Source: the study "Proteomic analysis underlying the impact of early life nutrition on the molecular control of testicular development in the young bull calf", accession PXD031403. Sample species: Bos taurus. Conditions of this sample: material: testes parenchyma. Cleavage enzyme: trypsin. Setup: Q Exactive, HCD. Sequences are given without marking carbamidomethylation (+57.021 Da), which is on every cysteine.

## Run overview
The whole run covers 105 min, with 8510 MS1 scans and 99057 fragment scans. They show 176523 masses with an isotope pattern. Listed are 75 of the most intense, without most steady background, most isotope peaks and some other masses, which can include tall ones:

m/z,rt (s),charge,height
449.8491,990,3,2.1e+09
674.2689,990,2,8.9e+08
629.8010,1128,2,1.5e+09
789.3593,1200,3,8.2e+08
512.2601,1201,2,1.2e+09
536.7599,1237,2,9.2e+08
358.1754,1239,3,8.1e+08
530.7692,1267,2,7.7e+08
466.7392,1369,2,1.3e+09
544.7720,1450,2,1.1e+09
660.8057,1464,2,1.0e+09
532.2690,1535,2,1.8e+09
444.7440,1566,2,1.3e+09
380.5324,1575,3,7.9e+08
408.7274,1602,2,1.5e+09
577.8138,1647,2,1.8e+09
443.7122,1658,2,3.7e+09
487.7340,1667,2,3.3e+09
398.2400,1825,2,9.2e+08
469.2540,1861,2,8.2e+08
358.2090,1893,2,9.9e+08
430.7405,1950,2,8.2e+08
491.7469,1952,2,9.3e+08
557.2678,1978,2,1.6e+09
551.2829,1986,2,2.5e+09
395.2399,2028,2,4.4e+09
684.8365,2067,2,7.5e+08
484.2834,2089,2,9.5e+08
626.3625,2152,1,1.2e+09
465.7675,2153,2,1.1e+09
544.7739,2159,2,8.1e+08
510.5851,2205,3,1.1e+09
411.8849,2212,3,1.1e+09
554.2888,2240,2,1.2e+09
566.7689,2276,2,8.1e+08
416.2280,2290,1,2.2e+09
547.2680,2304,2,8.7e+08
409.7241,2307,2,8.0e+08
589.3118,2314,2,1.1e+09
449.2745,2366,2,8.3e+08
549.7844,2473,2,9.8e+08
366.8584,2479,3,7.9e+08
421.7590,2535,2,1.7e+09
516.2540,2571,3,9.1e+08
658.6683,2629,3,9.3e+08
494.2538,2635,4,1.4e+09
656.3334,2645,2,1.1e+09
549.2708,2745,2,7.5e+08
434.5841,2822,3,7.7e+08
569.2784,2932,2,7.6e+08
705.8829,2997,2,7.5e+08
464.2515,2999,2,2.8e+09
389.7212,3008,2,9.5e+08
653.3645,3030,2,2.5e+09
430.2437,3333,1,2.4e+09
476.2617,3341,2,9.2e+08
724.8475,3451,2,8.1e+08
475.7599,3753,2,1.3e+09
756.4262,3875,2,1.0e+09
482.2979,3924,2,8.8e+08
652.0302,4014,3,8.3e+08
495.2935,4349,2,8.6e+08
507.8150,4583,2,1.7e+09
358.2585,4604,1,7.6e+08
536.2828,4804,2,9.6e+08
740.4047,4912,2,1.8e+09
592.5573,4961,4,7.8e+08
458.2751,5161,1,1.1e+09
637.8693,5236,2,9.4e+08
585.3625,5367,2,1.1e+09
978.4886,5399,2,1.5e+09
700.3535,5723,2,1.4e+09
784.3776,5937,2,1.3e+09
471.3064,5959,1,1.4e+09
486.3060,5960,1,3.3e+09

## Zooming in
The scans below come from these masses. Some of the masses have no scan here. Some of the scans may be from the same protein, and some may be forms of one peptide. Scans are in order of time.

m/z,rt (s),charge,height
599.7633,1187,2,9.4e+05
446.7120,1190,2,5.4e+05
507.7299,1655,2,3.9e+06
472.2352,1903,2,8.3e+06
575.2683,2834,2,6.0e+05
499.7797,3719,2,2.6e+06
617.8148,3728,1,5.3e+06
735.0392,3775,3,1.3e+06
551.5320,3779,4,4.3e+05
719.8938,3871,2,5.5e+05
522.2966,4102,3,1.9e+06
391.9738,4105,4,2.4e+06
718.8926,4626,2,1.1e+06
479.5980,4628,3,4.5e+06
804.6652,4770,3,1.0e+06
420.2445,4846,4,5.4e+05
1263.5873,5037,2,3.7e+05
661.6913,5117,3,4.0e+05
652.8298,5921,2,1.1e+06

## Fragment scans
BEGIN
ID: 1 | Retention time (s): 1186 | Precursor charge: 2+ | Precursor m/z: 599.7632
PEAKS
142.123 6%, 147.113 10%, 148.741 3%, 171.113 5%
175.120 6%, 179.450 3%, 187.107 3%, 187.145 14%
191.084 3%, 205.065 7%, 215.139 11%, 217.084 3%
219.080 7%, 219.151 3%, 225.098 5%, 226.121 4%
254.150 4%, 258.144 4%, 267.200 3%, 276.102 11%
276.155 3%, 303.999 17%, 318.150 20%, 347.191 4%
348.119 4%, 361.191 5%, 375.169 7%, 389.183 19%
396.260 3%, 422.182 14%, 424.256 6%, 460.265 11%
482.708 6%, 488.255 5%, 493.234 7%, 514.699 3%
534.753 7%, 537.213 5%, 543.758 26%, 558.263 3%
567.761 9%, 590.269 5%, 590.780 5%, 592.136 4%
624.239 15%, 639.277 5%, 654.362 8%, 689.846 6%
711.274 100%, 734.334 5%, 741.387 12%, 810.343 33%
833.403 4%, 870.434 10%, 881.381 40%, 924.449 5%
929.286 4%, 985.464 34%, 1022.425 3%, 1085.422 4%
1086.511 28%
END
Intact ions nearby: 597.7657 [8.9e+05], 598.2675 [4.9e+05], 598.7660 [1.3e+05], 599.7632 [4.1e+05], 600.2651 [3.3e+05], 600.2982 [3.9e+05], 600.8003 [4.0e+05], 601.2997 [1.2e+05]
Leading candidate: LGM[+15.9949]AVSSDSCR - 0.99
Ion assignments: 175.120 = y1, 422.182 = y3, 537.213 = y4, 624.239 = y5, 711.274 = y6, 810.343 = y7, 881.381 = y8, 171.113 = b2, 318.150 = b3, 389.183 = b4, 488.255 = b5, 254.150 = b3-CH4SO, 424.256 = b5-CH4SO, 361.191 = a4, 187.107 = int(VS), 191.084 = int(M[+15.9949]A-CO), 205.065 = int(GM[+15.9949]), 219.080 = int(M[+15.9949]A), 258.144 = int(AVS), 276.102 = int(GM[+15.9949]A), 375.169 = int(GM[+15.9949]AV)
Apparently also in the isolation window: ITDESGHLAEK, charge 2, m/z 600.30; its peaks: 147.113 = y1, 215.139 = b2, 276.155 = y2, 347.191 = y3, 654.362 = y6, 741.387 = y7, 870.434 = y8, 924.449 = b9, 985.464 = y9, 1086.511 = y10

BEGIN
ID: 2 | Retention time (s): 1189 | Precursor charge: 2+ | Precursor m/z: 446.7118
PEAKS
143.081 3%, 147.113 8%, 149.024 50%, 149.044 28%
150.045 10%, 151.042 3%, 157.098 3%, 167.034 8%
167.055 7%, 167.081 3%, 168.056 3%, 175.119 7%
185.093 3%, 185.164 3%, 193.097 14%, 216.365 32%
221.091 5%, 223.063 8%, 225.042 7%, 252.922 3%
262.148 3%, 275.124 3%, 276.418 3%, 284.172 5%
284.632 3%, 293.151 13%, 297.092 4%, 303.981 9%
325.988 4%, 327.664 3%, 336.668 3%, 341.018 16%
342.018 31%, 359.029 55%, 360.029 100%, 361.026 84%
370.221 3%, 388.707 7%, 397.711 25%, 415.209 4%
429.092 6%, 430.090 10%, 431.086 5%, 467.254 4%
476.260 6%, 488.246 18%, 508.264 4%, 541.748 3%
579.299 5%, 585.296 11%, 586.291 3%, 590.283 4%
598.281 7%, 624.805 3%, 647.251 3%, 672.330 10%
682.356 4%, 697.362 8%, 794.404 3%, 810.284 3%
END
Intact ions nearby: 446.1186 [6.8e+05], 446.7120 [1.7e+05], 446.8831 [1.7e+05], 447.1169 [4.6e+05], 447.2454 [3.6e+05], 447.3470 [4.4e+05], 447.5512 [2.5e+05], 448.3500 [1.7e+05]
Leading candidate: GYSPPESR - 0.90
Ion assignments: 175.119 = y1, 262.148 = y2, 488.246 = y4, 585.296 = y5, 293.151 = y5(2+), 672.330 = y6, 336.668 = y6(2+), 221.091 = b2, 327.664 = y6-H2O(2+), 193.097 = a2

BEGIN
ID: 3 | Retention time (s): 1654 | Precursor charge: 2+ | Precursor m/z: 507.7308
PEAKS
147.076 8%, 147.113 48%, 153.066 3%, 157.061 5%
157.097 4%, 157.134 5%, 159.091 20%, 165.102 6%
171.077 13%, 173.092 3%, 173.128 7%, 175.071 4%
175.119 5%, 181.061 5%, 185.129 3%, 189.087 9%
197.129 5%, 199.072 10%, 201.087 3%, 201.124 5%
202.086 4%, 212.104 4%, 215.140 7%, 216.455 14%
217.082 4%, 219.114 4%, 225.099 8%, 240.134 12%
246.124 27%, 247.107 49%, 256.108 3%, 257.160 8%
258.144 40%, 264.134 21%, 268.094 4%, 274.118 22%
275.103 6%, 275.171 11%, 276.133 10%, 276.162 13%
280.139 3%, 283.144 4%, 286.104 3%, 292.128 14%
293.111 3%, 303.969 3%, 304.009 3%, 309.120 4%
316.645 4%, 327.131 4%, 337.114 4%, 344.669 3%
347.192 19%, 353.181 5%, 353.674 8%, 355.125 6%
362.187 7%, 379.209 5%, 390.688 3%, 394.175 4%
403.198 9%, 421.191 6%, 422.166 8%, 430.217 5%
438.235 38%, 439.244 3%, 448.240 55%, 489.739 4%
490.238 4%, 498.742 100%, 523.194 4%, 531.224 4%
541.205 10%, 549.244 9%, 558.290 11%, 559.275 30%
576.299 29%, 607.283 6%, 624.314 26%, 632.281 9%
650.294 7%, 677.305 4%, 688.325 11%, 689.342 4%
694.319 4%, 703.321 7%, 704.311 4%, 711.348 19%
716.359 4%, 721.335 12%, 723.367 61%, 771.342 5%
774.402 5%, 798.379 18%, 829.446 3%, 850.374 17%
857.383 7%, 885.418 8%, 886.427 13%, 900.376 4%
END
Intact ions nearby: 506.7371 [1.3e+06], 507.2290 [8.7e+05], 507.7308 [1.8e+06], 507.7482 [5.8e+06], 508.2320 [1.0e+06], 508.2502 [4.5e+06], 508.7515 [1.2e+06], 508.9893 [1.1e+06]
Leading candidate: ESSSWYQK - 0.99
Ion assignments: 147.113 = y1, 275.171 = y2, 438.235 = y3, 624.314 = y4, 711.348 = y5, 798.379 = y6, 885.418 = y7, 217.082 = b2, 257.160 = y2-H2O, 258.144 = y2-NH3, 607.283 = y4-NH3, 694.319 = y5-NH3, 390.688 = y6-H2O(2+), 199.072 = b2-H2O, 286.104 = b3-H2O, 189.087 = a2, 159.091 = immonium W

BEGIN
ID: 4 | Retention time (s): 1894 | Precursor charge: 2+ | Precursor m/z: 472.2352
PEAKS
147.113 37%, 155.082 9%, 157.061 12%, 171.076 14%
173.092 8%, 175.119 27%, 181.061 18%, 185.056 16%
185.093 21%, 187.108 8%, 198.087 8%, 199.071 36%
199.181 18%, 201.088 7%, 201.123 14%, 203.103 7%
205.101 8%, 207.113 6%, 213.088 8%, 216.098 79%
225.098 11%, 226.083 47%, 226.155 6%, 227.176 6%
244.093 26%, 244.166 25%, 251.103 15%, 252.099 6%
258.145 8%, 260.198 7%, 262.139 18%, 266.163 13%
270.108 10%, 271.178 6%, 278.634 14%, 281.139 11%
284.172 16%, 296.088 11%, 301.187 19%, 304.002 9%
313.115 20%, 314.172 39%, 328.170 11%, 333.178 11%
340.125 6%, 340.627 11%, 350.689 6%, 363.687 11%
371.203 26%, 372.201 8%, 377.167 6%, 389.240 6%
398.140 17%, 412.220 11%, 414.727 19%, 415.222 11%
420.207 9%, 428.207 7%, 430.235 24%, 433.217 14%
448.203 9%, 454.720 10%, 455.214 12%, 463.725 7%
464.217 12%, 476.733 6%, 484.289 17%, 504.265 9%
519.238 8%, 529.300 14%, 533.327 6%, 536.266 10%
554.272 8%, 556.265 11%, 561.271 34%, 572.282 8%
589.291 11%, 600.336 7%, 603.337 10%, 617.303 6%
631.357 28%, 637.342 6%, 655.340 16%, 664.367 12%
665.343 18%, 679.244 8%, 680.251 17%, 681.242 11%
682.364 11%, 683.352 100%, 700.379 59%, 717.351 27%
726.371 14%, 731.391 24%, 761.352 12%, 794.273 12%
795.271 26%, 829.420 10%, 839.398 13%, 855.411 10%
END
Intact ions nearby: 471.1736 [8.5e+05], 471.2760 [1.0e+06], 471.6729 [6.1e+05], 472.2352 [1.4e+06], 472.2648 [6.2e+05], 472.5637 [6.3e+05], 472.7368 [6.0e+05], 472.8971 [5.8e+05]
Leading candidate: no reliable match

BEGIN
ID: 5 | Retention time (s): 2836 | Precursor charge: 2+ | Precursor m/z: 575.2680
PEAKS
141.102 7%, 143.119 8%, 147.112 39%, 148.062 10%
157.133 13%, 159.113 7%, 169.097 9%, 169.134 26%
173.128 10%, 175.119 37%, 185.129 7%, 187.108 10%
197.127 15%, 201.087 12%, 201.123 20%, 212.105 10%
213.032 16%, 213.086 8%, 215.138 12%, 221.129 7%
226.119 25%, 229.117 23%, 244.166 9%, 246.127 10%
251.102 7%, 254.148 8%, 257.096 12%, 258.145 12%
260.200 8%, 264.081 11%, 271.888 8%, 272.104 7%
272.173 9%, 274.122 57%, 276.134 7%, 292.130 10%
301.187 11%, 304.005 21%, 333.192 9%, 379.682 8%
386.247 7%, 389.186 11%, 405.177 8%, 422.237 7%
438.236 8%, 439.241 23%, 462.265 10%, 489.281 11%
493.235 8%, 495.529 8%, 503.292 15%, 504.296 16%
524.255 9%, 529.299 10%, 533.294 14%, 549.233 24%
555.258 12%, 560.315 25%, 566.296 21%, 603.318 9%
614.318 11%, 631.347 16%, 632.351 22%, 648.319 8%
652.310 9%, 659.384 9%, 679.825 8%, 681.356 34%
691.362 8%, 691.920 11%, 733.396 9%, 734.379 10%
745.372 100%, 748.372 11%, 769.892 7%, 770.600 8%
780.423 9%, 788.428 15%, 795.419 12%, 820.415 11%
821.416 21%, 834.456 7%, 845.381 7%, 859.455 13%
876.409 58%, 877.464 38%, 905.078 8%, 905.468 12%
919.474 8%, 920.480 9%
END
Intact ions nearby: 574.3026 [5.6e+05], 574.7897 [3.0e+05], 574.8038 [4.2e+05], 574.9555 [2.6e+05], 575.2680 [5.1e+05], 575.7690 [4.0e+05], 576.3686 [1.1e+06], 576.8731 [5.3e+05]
Leading candidate: LCMPDASEVK - 0.99
Ion assignments: 147.112 = y1, 533.294 = y5, 648.319 = y6, 745.372 = y7, 876.409 = y8, 274.122 = b2, 258.145 = y5-H2O(2+), 246.127 = a2

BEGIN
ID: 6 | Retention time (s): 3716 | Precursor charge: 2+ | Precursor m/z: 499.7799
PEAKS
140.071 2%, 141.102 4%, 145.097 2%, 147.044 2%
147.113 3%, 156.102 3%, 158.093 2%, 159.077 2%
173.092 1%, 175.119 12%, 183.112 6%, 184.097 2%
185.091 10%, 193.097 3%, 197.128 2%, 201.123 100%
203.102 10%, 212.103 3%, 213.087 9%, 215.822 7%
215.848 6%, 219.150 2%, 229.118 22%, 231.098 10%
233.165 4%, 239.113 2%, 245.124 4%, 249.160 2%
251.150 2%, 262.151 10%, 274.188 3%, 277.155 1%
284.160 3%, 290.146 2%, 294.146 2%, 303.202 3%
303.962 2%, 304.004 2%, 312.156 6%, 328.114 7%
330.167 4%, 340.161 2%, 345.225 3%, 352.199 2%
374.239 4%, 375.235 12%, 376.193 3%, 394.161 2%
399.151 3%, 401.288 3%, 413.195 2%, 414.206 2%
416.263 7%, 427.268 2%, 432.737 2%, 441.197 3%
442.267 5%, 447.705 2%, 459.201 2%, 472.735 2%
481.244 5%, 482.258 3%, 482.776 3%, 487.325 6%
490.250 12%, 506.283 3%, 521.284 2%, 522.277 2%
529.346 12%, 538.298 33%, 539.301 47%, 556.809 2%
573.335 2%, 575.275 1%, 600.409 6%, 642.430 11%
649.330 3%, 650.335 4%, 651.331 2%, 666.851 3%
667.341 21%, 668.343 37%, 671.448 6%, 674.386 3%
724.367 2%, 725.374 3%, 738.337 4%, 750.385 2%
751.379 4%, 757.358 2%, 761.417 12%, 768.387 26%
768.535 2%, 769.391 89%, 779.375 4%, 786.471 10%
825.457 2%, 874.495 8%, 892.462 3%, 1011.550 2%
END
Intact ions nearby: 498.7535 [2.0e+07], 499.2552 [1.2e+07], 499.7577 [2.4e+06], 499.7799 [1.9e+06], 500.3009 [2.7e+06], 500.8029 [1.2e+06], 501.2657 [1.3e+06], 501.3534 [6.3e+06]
Leading candidate: DPDALLAGVK - 0.90
Ion assignments: 147.113 = y1, 303.202 = y3, 374.239 = y4, 487.325 = y5, 600.409 = y6, 671.448 = y7, 786.471 = y8, 442.267 = y9(2+), 213.087 = b2, 328.114 = b3, 399.151 = b4, 185.091 = a2
Apparently also in the isolation window: DLTEYLSR, charge 2, m/z 498.75; its peaks: 175.119 = y1, 229.118 = b2, 262.151 = y2, 330.167 = b3, 375.235 = y3, 538.298 = y4, 667.341 = y5, 768.387 = y6

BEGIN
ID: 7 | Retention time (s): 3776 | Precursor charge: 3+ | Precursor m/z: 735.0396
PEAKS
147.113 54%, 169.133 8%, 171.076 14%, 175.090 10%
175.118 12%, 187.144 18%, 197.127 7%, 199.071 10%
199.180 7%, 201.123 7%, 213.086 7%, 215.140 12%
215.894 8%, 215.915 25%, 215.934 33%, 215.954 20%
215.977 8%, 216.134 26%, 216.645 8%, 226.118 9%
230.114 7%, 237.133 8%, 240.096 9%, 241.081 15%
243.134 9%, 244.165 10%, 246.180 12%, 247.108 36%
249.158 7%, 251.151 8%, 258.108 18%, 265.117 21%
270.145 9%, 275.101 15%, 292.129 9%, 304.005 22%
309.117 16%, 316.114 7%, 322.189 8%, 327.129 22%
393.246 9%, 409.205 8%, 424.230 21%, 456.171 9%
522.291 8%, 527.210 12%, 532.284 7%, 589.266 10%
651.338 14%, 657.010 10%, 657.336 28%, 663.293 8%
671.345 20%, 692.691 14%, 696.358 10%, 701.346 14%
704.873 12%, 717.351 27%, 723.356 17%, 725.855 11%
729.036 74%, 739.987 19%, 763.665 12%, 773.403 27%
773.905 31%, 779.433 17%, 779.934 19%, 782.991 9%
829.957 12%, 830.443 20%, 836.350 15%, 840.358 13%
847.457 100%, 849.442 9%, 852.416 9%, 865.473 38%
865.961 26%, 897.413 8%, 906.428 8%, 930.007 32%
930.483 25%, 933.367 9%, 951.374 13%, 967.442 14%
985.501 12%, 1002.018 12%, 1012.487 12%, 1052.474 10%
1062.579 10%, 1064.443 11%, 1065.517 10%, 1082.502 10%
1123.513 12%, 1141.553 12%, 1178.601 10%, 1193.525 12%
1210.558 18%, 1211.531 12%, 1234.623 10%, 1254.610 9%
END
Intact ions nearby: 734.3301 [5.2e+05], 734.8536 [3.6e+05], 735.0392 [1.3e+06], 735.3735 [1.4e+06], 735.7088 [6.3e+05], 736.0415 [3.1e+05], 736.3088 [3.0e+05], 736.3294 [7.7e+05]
Leading candidate: ESQEALHQFASKPVEEFVK - 0.98
Ion assignments: 147.113 = y1, 246.180 = y2, 393.246 = y3, 197.127 = y3(2+), 522.291 = y4, 651.338 = y5, 847.457 = y7, 424.230 = y7(2+), 1062.579 = y9, 704.873 = y12(2+), 773.403 = y13(2+), 829.957 = y14(2+), 865.473 = y15(2+), 930.007 = y16(2+), 830.443 = y7-NH3, 696.358 = y12-NH3(2+), 985.501 = y17-NH3(2+), 199.071 = b2-H2O, 327.129 = b3-H2O, 456.171 = b4-H2O, 527.210 = b5-H2O, 1052.474 = b9-H2O, 1123.513 = b10-H2O, 1210.558 = b11-H2O, 1211.531 = b11-NH3, 897.413 = b16-NH3(2+), 729.036 = prec-H2O(3+), 701.346 = int(PVEEFV), 773.905 = y13(2+) iso1

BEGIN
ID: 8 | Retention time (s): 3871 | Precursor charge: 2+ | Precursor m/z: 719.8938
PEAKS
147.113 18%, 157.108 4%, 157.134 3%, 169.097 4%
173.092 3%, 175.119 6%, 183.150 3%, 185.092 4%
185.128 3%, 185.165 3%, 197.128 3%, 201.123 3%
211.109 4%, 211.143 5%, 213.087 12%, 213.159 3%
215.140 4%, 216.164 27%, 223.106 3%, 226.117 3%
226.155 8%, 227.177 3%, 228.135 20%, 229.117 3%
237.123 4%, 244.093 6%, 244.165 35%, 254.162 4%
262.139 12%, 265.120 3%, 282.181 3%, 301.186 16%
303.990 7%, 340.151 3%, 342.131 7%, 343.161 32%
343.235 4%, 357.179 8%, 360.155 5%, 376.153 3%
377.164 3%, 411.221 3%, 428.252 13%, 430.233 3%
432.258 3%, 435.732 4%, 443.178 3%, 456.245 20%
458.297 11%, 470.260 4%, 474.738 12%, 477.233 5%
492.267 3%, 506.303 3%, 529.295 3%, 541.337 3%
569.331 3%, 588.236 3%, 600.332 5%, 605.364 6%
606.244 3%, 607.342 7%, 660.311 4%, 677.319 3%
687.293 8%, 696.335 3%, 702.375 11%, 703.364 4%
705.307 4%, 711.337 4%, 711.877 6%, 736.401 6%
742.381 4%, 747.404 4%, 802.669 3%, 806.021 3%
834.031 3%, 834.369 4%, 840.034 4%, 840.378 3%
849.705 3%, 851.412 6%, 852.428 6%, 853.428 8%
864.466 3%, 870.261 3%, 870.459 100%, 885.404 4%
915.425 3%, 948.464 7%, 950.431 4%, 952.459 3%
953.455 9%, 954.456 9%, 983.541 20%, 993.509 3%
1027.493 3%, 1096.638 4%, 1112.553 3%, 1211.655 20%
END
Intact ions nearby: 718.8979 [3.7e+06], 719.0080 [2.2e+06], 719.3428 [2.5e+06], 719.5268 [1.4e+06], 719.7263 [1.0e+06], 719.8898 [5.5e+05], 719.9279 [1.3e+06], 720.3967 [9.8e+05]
Leading candidate: VQDIIPINSHFR - 0.99
Ion assignments: 175.119 = y1, 870.459 = y7, 435.732 = y7(2+), 983.541 = y8, 1211.655 = y10, 228.135 = b2, 343.161 = b3, 456.245 = b4, 569.331 = b5, 157.108 = y1-H2O, 853.428 = y7-NH3, 211.109 = b2-NH3, 428.252 = a4, 541.337 = a5, 357.179 = int(QDI), 470.260 = int(QDII)

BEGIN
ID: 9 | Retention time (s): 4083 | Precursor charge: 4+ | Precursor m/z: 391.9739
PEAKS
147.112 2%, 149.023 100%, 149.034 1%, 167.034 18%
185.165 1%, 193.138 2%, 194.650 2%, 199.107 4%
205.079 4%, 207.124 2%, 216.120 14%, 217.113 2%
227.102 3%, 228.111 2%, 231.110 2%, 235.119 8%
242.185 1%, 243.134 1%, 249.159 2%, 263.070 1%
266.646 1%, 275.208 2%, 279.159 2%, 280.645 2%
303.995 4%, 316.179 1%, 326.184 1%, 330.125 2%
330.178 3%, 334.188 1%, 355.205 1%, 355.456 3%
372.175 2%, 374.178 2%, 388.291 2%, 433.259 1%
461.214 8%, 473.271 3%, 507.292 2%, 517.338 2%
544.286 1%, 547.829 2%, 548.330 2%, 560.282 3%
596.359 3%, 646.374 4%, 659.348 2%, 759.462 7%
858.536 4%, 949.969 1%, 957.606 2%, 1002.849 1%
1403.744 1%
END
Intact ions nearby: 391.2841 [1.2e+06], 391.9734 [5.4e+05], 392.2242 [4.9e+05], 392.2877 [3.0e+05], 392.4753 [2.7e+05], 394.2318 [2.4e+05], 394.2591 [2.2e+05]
Leading candidate: FPEPHVVLEELKK - 0.90
Ion assignments: 147.112 = y1, 275.208 = y2, 388.291 = y3, 194.650 = y3(2+), 517.338 = y4, 646.374 = y5, 759.462 = y6, 858.536 = y7, 957.606 = y8, 547.829 = y9(2+), 596.359 = y10(2+), 473.271 = y12(3+), 355.205 = y12(4+), 374.178 = b3, 548.330 = y9(2+) iso1

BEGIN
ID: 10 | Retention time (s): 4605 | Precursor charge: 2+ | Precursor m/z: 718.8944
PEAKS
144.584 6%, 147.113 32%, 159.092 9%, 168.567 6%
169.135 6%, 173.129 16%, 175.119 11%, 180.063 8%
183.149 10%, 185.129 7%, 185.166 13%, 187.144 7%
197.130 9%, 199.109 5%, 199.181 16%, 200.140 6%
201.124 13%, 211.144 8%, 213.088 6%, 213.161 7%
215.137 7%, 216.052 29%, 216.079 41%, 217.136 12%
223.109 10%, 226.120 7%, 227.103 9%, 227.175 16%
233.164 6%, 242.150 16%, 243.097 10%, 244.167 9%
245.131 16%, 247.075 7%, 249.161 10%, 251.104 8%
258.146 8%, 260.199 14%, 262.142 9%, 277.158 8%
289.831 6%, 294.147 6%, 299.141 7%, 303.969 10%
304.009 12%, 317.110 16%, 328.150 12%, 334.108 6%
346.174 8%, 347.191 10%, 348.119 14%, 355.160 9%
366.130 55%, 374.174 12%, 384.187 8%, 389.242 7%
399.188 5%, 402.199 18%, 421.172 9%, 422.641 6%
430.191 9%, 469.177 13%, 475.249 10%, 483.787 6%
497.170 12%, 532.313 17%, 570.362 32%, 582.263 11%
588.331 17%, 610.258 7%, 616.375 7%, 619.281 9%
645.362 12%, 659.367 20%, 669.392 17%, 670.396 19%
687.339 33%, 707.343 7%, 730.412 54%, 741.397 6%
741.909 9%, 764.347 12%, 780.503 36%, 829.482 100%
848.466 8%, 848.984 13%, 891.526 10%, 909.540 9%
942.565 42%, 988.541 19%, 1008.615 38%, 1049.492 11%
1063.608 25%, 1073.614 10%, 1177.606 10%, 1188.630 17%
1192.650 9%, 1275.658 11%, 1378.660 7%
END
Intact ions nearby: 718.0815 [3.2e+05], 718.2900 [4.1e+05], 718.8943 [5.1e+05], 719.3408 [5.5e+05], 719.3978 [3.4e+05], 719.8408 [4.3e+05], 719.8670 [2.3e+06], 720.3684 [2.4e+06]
Against scan 9, this peptide measures about 128.09 Da lighter. Recurring here: scan 9's b3 and y1. Moved by the same mass, divided by the ion's charge: scan 9's y3 to 260.199 (y2 here), y4 to 389.242 (y3 here), y9(2+) to 483.787 (y8(2+) here), y10(2+) to 532.313 (y9(2+) here).
Leading candidate: FPEPHVVLEELK - 0.90
Ion assignments: 147.113 = y1, 260.199 = y2, 389.242 = y3, 483.787 = y8(2+), 1063.608 = y9, 532.313 = y9(2+), 1192.650 = y10, 645.362 = y11(2+), 245.131 = b2, 374.174 = b3, 707.343 = b6, 1177.606 = b10, 588.331 = y10-NH3(2+), 217.136 = a2, 346.174 = a3
Apparently also in the isolation window: YSDMIVAAIQAEK, charge 2, m/z 719.86; its peaks: 251.104 = b2, 366.130 = b3, 497.170 = b4, 610.258 = b5, 730.412 = y7, 829.482 = y8, 942.565 = y9, 1073.614 = y10, 1188.630 = y11

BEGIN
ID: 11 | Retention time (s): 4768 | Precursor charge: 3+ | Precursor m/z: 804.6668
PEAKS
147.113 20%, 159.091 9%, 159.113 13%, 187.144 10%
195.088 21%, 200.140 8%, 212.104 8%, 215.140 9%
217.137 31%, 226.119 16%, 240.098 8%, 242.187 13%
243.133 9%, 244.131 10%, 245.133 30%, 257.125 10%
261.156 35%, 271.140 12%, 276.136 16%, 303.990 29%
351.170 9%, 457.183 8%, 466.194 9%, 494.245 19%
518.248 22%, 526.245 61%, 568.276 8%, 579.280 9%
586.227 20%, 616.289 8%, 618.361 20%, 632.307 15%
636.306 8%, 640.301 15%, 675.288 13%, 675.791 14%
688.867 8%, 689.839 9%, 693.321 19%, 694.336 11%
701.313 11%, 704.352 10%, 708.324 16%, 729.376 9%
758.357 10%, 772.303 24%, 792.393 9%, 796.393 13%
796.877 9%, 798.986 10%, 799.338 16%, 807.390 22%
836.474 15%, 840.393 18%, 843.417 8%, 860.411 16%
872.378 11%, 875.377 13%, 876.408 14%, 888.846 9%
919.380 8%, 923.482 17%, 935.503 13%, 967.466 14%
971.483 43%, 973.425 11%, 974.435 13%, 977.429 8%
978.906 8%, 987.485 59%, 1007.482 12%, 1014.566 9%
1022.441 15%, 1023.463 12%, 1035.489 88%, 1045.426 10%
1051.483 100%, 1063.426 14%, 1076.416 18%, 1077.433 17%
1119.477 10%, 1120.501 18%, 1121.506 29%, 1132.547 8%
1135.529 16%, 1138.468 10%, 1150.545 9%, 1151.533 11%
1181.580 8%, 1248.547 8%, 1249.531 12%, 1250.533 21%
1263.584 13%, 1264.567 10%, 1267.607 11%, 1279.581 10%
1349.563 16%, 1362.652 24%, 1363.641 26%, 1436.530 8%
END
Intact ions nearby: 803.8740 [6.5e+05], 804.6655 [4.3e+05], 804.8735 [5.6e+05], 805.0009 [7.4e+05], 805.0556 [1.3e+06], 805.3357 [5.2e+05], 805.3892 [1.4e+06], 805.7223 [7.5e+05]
Leading candidate: HGFDEWFGSPN[+0.9840]CHFGPYDNK - 0.80
Ion assignments: 147.113 = y1, 261.156 = y2, 636.306 = y5, 693.321 = y6, 840.393 = y7, 1349.563 = y11, 675.288 = y11(2+), 195.088 = b2, 457.183 = b4, 586.227 = b5, 772.303 = b6, 919.380 = b7, 1063.426 = b9, 888.846 = b15(2+), 1076.416 = b18(2+), 244.131 = y2-NH3, 1119.477 = y9-H2O, 1045.426 = b9-H2O, 798.986 = prec-NH3(3+), 159.091 = immonium W, 675.791 = y11(2+) iso1

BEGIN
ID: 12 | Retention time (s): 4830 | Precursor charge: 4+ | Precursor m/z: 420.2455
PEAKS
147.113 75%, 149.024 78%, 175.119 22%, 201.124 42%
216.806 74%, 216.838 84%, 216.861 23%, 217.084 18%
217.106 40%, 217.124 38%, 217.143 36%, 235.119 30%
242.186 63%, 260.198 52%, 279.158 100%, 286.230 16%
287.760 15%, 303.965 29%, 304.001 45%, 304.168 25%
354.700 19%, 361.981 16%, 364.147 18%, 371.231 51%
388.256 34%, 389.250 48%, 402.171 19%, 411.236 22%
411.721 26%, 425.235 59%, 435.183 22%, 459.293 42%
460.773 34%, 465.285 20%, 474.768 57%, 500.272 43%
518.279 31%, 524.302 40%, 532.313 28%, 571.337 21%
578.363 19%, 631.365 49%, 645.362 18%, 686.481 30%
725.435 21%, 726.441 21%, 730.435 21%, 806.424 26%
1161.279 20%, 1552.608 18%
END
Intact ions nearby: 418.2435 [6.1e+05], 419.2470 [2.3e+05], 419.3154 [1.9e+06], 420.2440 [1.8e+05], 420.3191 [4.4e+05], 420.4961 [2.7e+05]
Relative to scan 10, the neutral mass is about 241.18 Da heavier. Recurring here: scan 10's y1, y2 and y9(2+).
Leading candidate: LKFPEPHVVLEELK - 0.99
Ion assignments: 147.113 = y1, 260.198 = y2, 518.279 = y4, 631.365 = y5, 730.435 = y6, 532.313 = y9(2+), 242.186 = b2, 389.250 = b3, 425.235 = b7(2+), 474.768 = b8(2+), 524.302 = b9(2+), 645.362 = b11(2+), 371.231 = y3-H2O, 500.272 = y4-H2O

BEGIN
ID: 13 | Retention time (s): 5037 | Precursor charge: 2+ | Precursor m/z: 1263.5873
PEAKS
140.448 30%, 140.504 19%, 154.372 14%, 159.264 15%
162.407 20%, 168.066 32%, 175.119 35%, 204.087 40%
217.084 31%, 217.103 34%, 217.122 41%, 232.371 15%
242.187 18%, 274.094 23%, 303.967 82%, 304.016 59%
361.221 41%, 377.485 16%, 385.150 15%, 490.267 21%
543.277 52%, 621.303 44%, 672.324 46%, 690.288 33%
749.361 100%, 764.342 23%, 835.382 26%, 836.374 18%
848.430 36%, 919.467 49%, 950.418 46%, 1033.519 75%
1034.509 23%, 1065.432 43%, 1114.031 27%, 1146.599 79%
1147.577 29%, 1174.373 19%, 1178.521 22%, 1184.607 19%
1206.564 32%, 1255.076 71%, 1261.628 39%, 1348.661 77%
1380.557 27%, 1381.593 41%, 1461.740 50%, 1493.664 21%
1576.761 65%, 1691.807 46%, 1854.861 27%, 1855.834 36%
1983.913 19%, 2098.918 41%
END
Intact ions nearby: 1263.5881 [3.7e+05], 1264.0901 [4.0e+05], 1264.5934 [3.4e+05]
Leading candidate: DALKDEYDDLSDLNAVQMESVR - 0.99
Ion assignments: 175.119 = y1, 361.221 = y3, 490.267 = y4, 621.303 = y5, 749.361 = y6, 848.430 = y7, 919.467 = y8, 1033.519 = y9, 1146.599 = y10, 1261.628 = y11, 1348.661 = y12, 1461.740 = y13, 1576.761 = y14, 1691.807 = y15, 1854.861 = y16, 1983.913 = y17, 2098.918 = y18, 1114.031 = y19(2+), 543.277 = b5, 672.324 = b6, 835.382 = b7, 950.418 = b8, 1065.432 = b9, 1178.521 = b10, 1380.557 = b12, 1493.664 = b13, 1255.076 = prec-NH3(2+), 217.084 = int(ES), 242.187 = int(LK)

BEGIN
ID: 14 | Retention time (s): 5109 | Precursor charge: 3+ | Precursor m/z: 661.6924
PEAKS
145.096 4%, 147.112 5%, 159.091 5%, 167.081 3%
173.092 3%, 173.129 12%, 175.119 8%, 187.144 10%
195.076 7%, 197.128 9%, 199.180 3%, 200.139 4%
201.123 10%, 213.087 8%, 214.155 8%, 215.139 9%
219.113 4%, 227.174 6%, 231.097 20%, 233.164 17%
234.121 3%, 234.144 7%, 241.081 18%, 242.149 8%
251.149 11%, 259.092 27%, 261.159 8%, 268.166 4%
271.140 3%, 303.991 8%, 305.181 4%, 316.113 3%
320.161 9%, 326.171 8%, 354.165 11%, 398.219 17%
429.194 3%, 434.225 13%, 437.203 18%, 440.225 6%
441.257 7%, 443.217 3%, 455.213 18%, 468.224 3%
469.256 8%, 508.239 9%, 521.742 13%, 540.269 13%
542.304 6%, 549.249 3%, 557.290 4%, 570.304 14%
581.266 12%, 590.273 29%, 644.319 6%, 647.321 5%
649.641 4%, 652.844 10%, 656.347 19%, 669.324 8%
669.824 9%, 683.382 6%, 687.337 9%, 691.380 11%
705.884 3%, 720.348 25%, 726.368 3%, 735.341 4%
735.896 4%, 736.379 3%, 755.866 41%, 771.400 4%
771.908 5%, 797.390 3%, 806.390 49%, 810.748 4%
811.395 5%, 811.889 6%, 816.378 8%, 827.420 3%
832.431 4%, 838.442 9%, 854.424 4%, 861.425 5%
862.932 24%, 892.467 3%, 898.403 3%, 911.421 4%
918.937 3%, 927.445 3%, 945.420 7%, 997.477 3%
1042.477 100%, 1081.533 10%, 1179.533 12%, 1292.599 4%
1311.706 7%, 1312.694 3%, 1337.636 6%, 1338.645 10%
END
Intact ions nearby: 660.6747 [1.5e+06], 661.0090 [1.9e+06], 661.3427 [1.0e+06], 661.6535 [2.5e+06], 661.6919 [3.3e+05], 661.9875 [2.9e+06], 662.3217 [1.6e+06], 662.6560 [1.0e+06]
Leading candidate: SLLQMVPLDEGASERPLK - 0.90
Ion assignments: 147.112 = y1, 1311.706 = y12, 656.347 = y12(2+), 705.884 = y13(2+), 771.400 = y14(2+), 557.290 = y15(3+), 201.123 = b2, 173.129 = a2, 771.908 = y14(2+) iso1
Apparently also in the isolation window: EELTAFLHPEEFPHMR, charge 3, m/z 661.65; its peaks: 175.119 = y1, 259.092 = b2, 443.217 = y3, 540.269 = y4, 687.337 = y5, 816.378 = y6, 945.420 = y7, 1042.477 = y8, 1179.533 = y9

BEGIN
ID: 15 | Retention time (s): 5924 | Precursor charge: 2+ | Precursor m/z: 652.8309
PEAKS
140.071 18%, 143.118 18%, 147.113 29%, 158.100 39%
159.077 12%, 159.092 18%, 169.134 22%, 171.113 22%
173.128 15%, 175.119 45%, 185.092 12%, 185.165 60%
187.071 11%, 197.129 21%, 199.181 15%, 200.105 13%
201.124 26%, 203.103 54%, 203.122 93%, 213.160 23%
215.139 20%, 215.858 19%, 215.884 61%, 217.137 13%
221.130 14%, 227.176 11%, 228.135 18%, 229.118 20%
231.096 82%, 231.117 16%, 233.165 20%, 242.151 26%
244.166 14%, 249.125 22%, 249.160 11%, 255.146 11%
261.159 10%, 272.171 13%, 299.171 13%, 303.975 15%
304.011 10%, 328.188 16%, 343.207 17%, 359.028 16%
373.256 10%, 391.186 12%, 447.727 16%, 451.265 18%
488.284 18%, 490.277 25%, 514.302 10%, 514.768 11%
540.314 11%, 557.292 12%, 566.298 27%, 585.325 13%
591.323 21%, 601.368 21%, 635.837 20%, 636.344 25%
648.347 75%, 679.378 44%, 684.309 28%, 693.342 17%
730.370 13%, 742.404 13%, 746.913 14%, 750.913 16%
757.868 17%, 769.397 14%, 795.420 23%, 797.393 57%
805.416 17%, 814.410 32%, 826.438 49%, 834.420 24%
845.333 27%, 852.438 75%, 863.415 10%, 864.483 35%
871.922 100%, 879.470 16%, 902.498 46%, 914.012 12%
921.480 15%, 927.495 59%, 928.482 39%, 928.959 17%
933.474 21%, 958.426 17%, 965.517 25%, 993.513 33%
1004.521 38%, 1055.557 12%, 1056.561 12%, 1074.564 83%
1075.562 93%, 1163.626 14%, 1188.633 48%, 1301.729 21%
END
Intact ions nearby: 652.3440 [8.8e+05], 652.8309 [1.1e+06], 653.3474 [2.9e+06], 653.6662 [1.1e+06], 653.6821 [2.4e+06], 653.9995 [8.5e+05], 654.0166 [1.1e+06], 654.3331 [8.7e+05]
Leading candidate: TEFTFLDYIR - 0.99
Ion assignments: 175.119 = y1, 451.265 = y3, 566.298 = y4, 679.378 = y5, 826.438 = y6, 927.495 = y7, 1074.564 = y8, 231.096 = b2, 1056.561 = y8-H2O, 203.103 = a2, 1075.562 = y8 iso1
Apparently also in the isolation window: LNDGHFIPVLGFGTFAPR, charge 3, m/z 653.35; its peaks: 228.135 = b2, 272.171 = y2, 343.207 = y3, 490.277 = y4, 591.323 = y5, 648.347 = y6, 684.309 = b6, 795.420 = y7, 797.393 = b7, 852.438 = y8, 965.517 = y9, 993.513 = b9, 1163.626 = b11

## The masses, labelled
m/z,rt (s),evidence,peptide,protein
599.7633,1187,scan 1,LGM[+15.9949]AVSSDSCR,COMMD6
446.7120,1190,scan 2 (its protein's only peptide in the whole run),GYSPPESR,TRIP12 (rests on one peptide)
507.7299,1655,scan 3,ESSSWYQK,OCRL
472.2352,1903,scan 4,unlabelled,-
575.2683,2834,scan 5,LCMPDASEVK,OCRL
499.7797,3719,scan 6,DPDALLAGVK,ITGAL
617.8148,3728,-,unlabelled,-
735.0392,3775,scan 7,ESQEALHQFASKPVEEFVK,ITGAL
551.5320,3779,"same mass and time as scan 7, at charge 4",ESQEALHQFASKPVEEFVK,ITGAL
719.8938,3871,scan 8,VQDIIPINSHFR,OCRL
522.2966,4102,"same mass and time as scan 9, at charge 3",FPEPHVVLEELKK,SELENOH
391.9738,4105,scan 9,FPEPHVVLEELKK,SELENOH
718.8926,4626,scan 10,FPEPHVVLEELK,SELENOH
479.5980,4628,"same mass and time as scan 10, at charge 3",FPEPHVVLEELK,SELENOH
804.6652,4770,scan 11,HGFDEWFGSPN[+0.9840]CHFGPYDNK (uncertain),"GALNS, if the peptide is right"
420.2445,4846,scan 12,LKFPEPHVVLEELK,SELENOH
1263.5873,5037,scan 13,DALKDEYDDLSDLNAVQMESVR,PGRMC2
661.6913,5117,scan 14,SLLQMVPLDEGASERPLK,OCRL
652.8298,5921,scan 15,TEFTFLDYIR,ITGAL

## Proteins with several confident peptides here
- Scans 3, 5, 8 and 14: 4 peptides of Inositol polyphosphate 5-phosphatase OCRL (OCRL, A0A3Q1N3L2). These scans cover residues 49-60, 125-132, 390-399 and 679-696 of its 864 residues.
- Scans 6, 7 and 15: 3 peptides of Integrin alpha-L (ITGAL, P61625). These scans cover residues 201-210, 213-222 and 291-309 of its 1165 residues.
- Scans 9, 10 and 12: 3 peptides of Selenoprotein H (SELENOH, A0AAA9TXF1). These scans cover residues 105-119 of its 122 residues.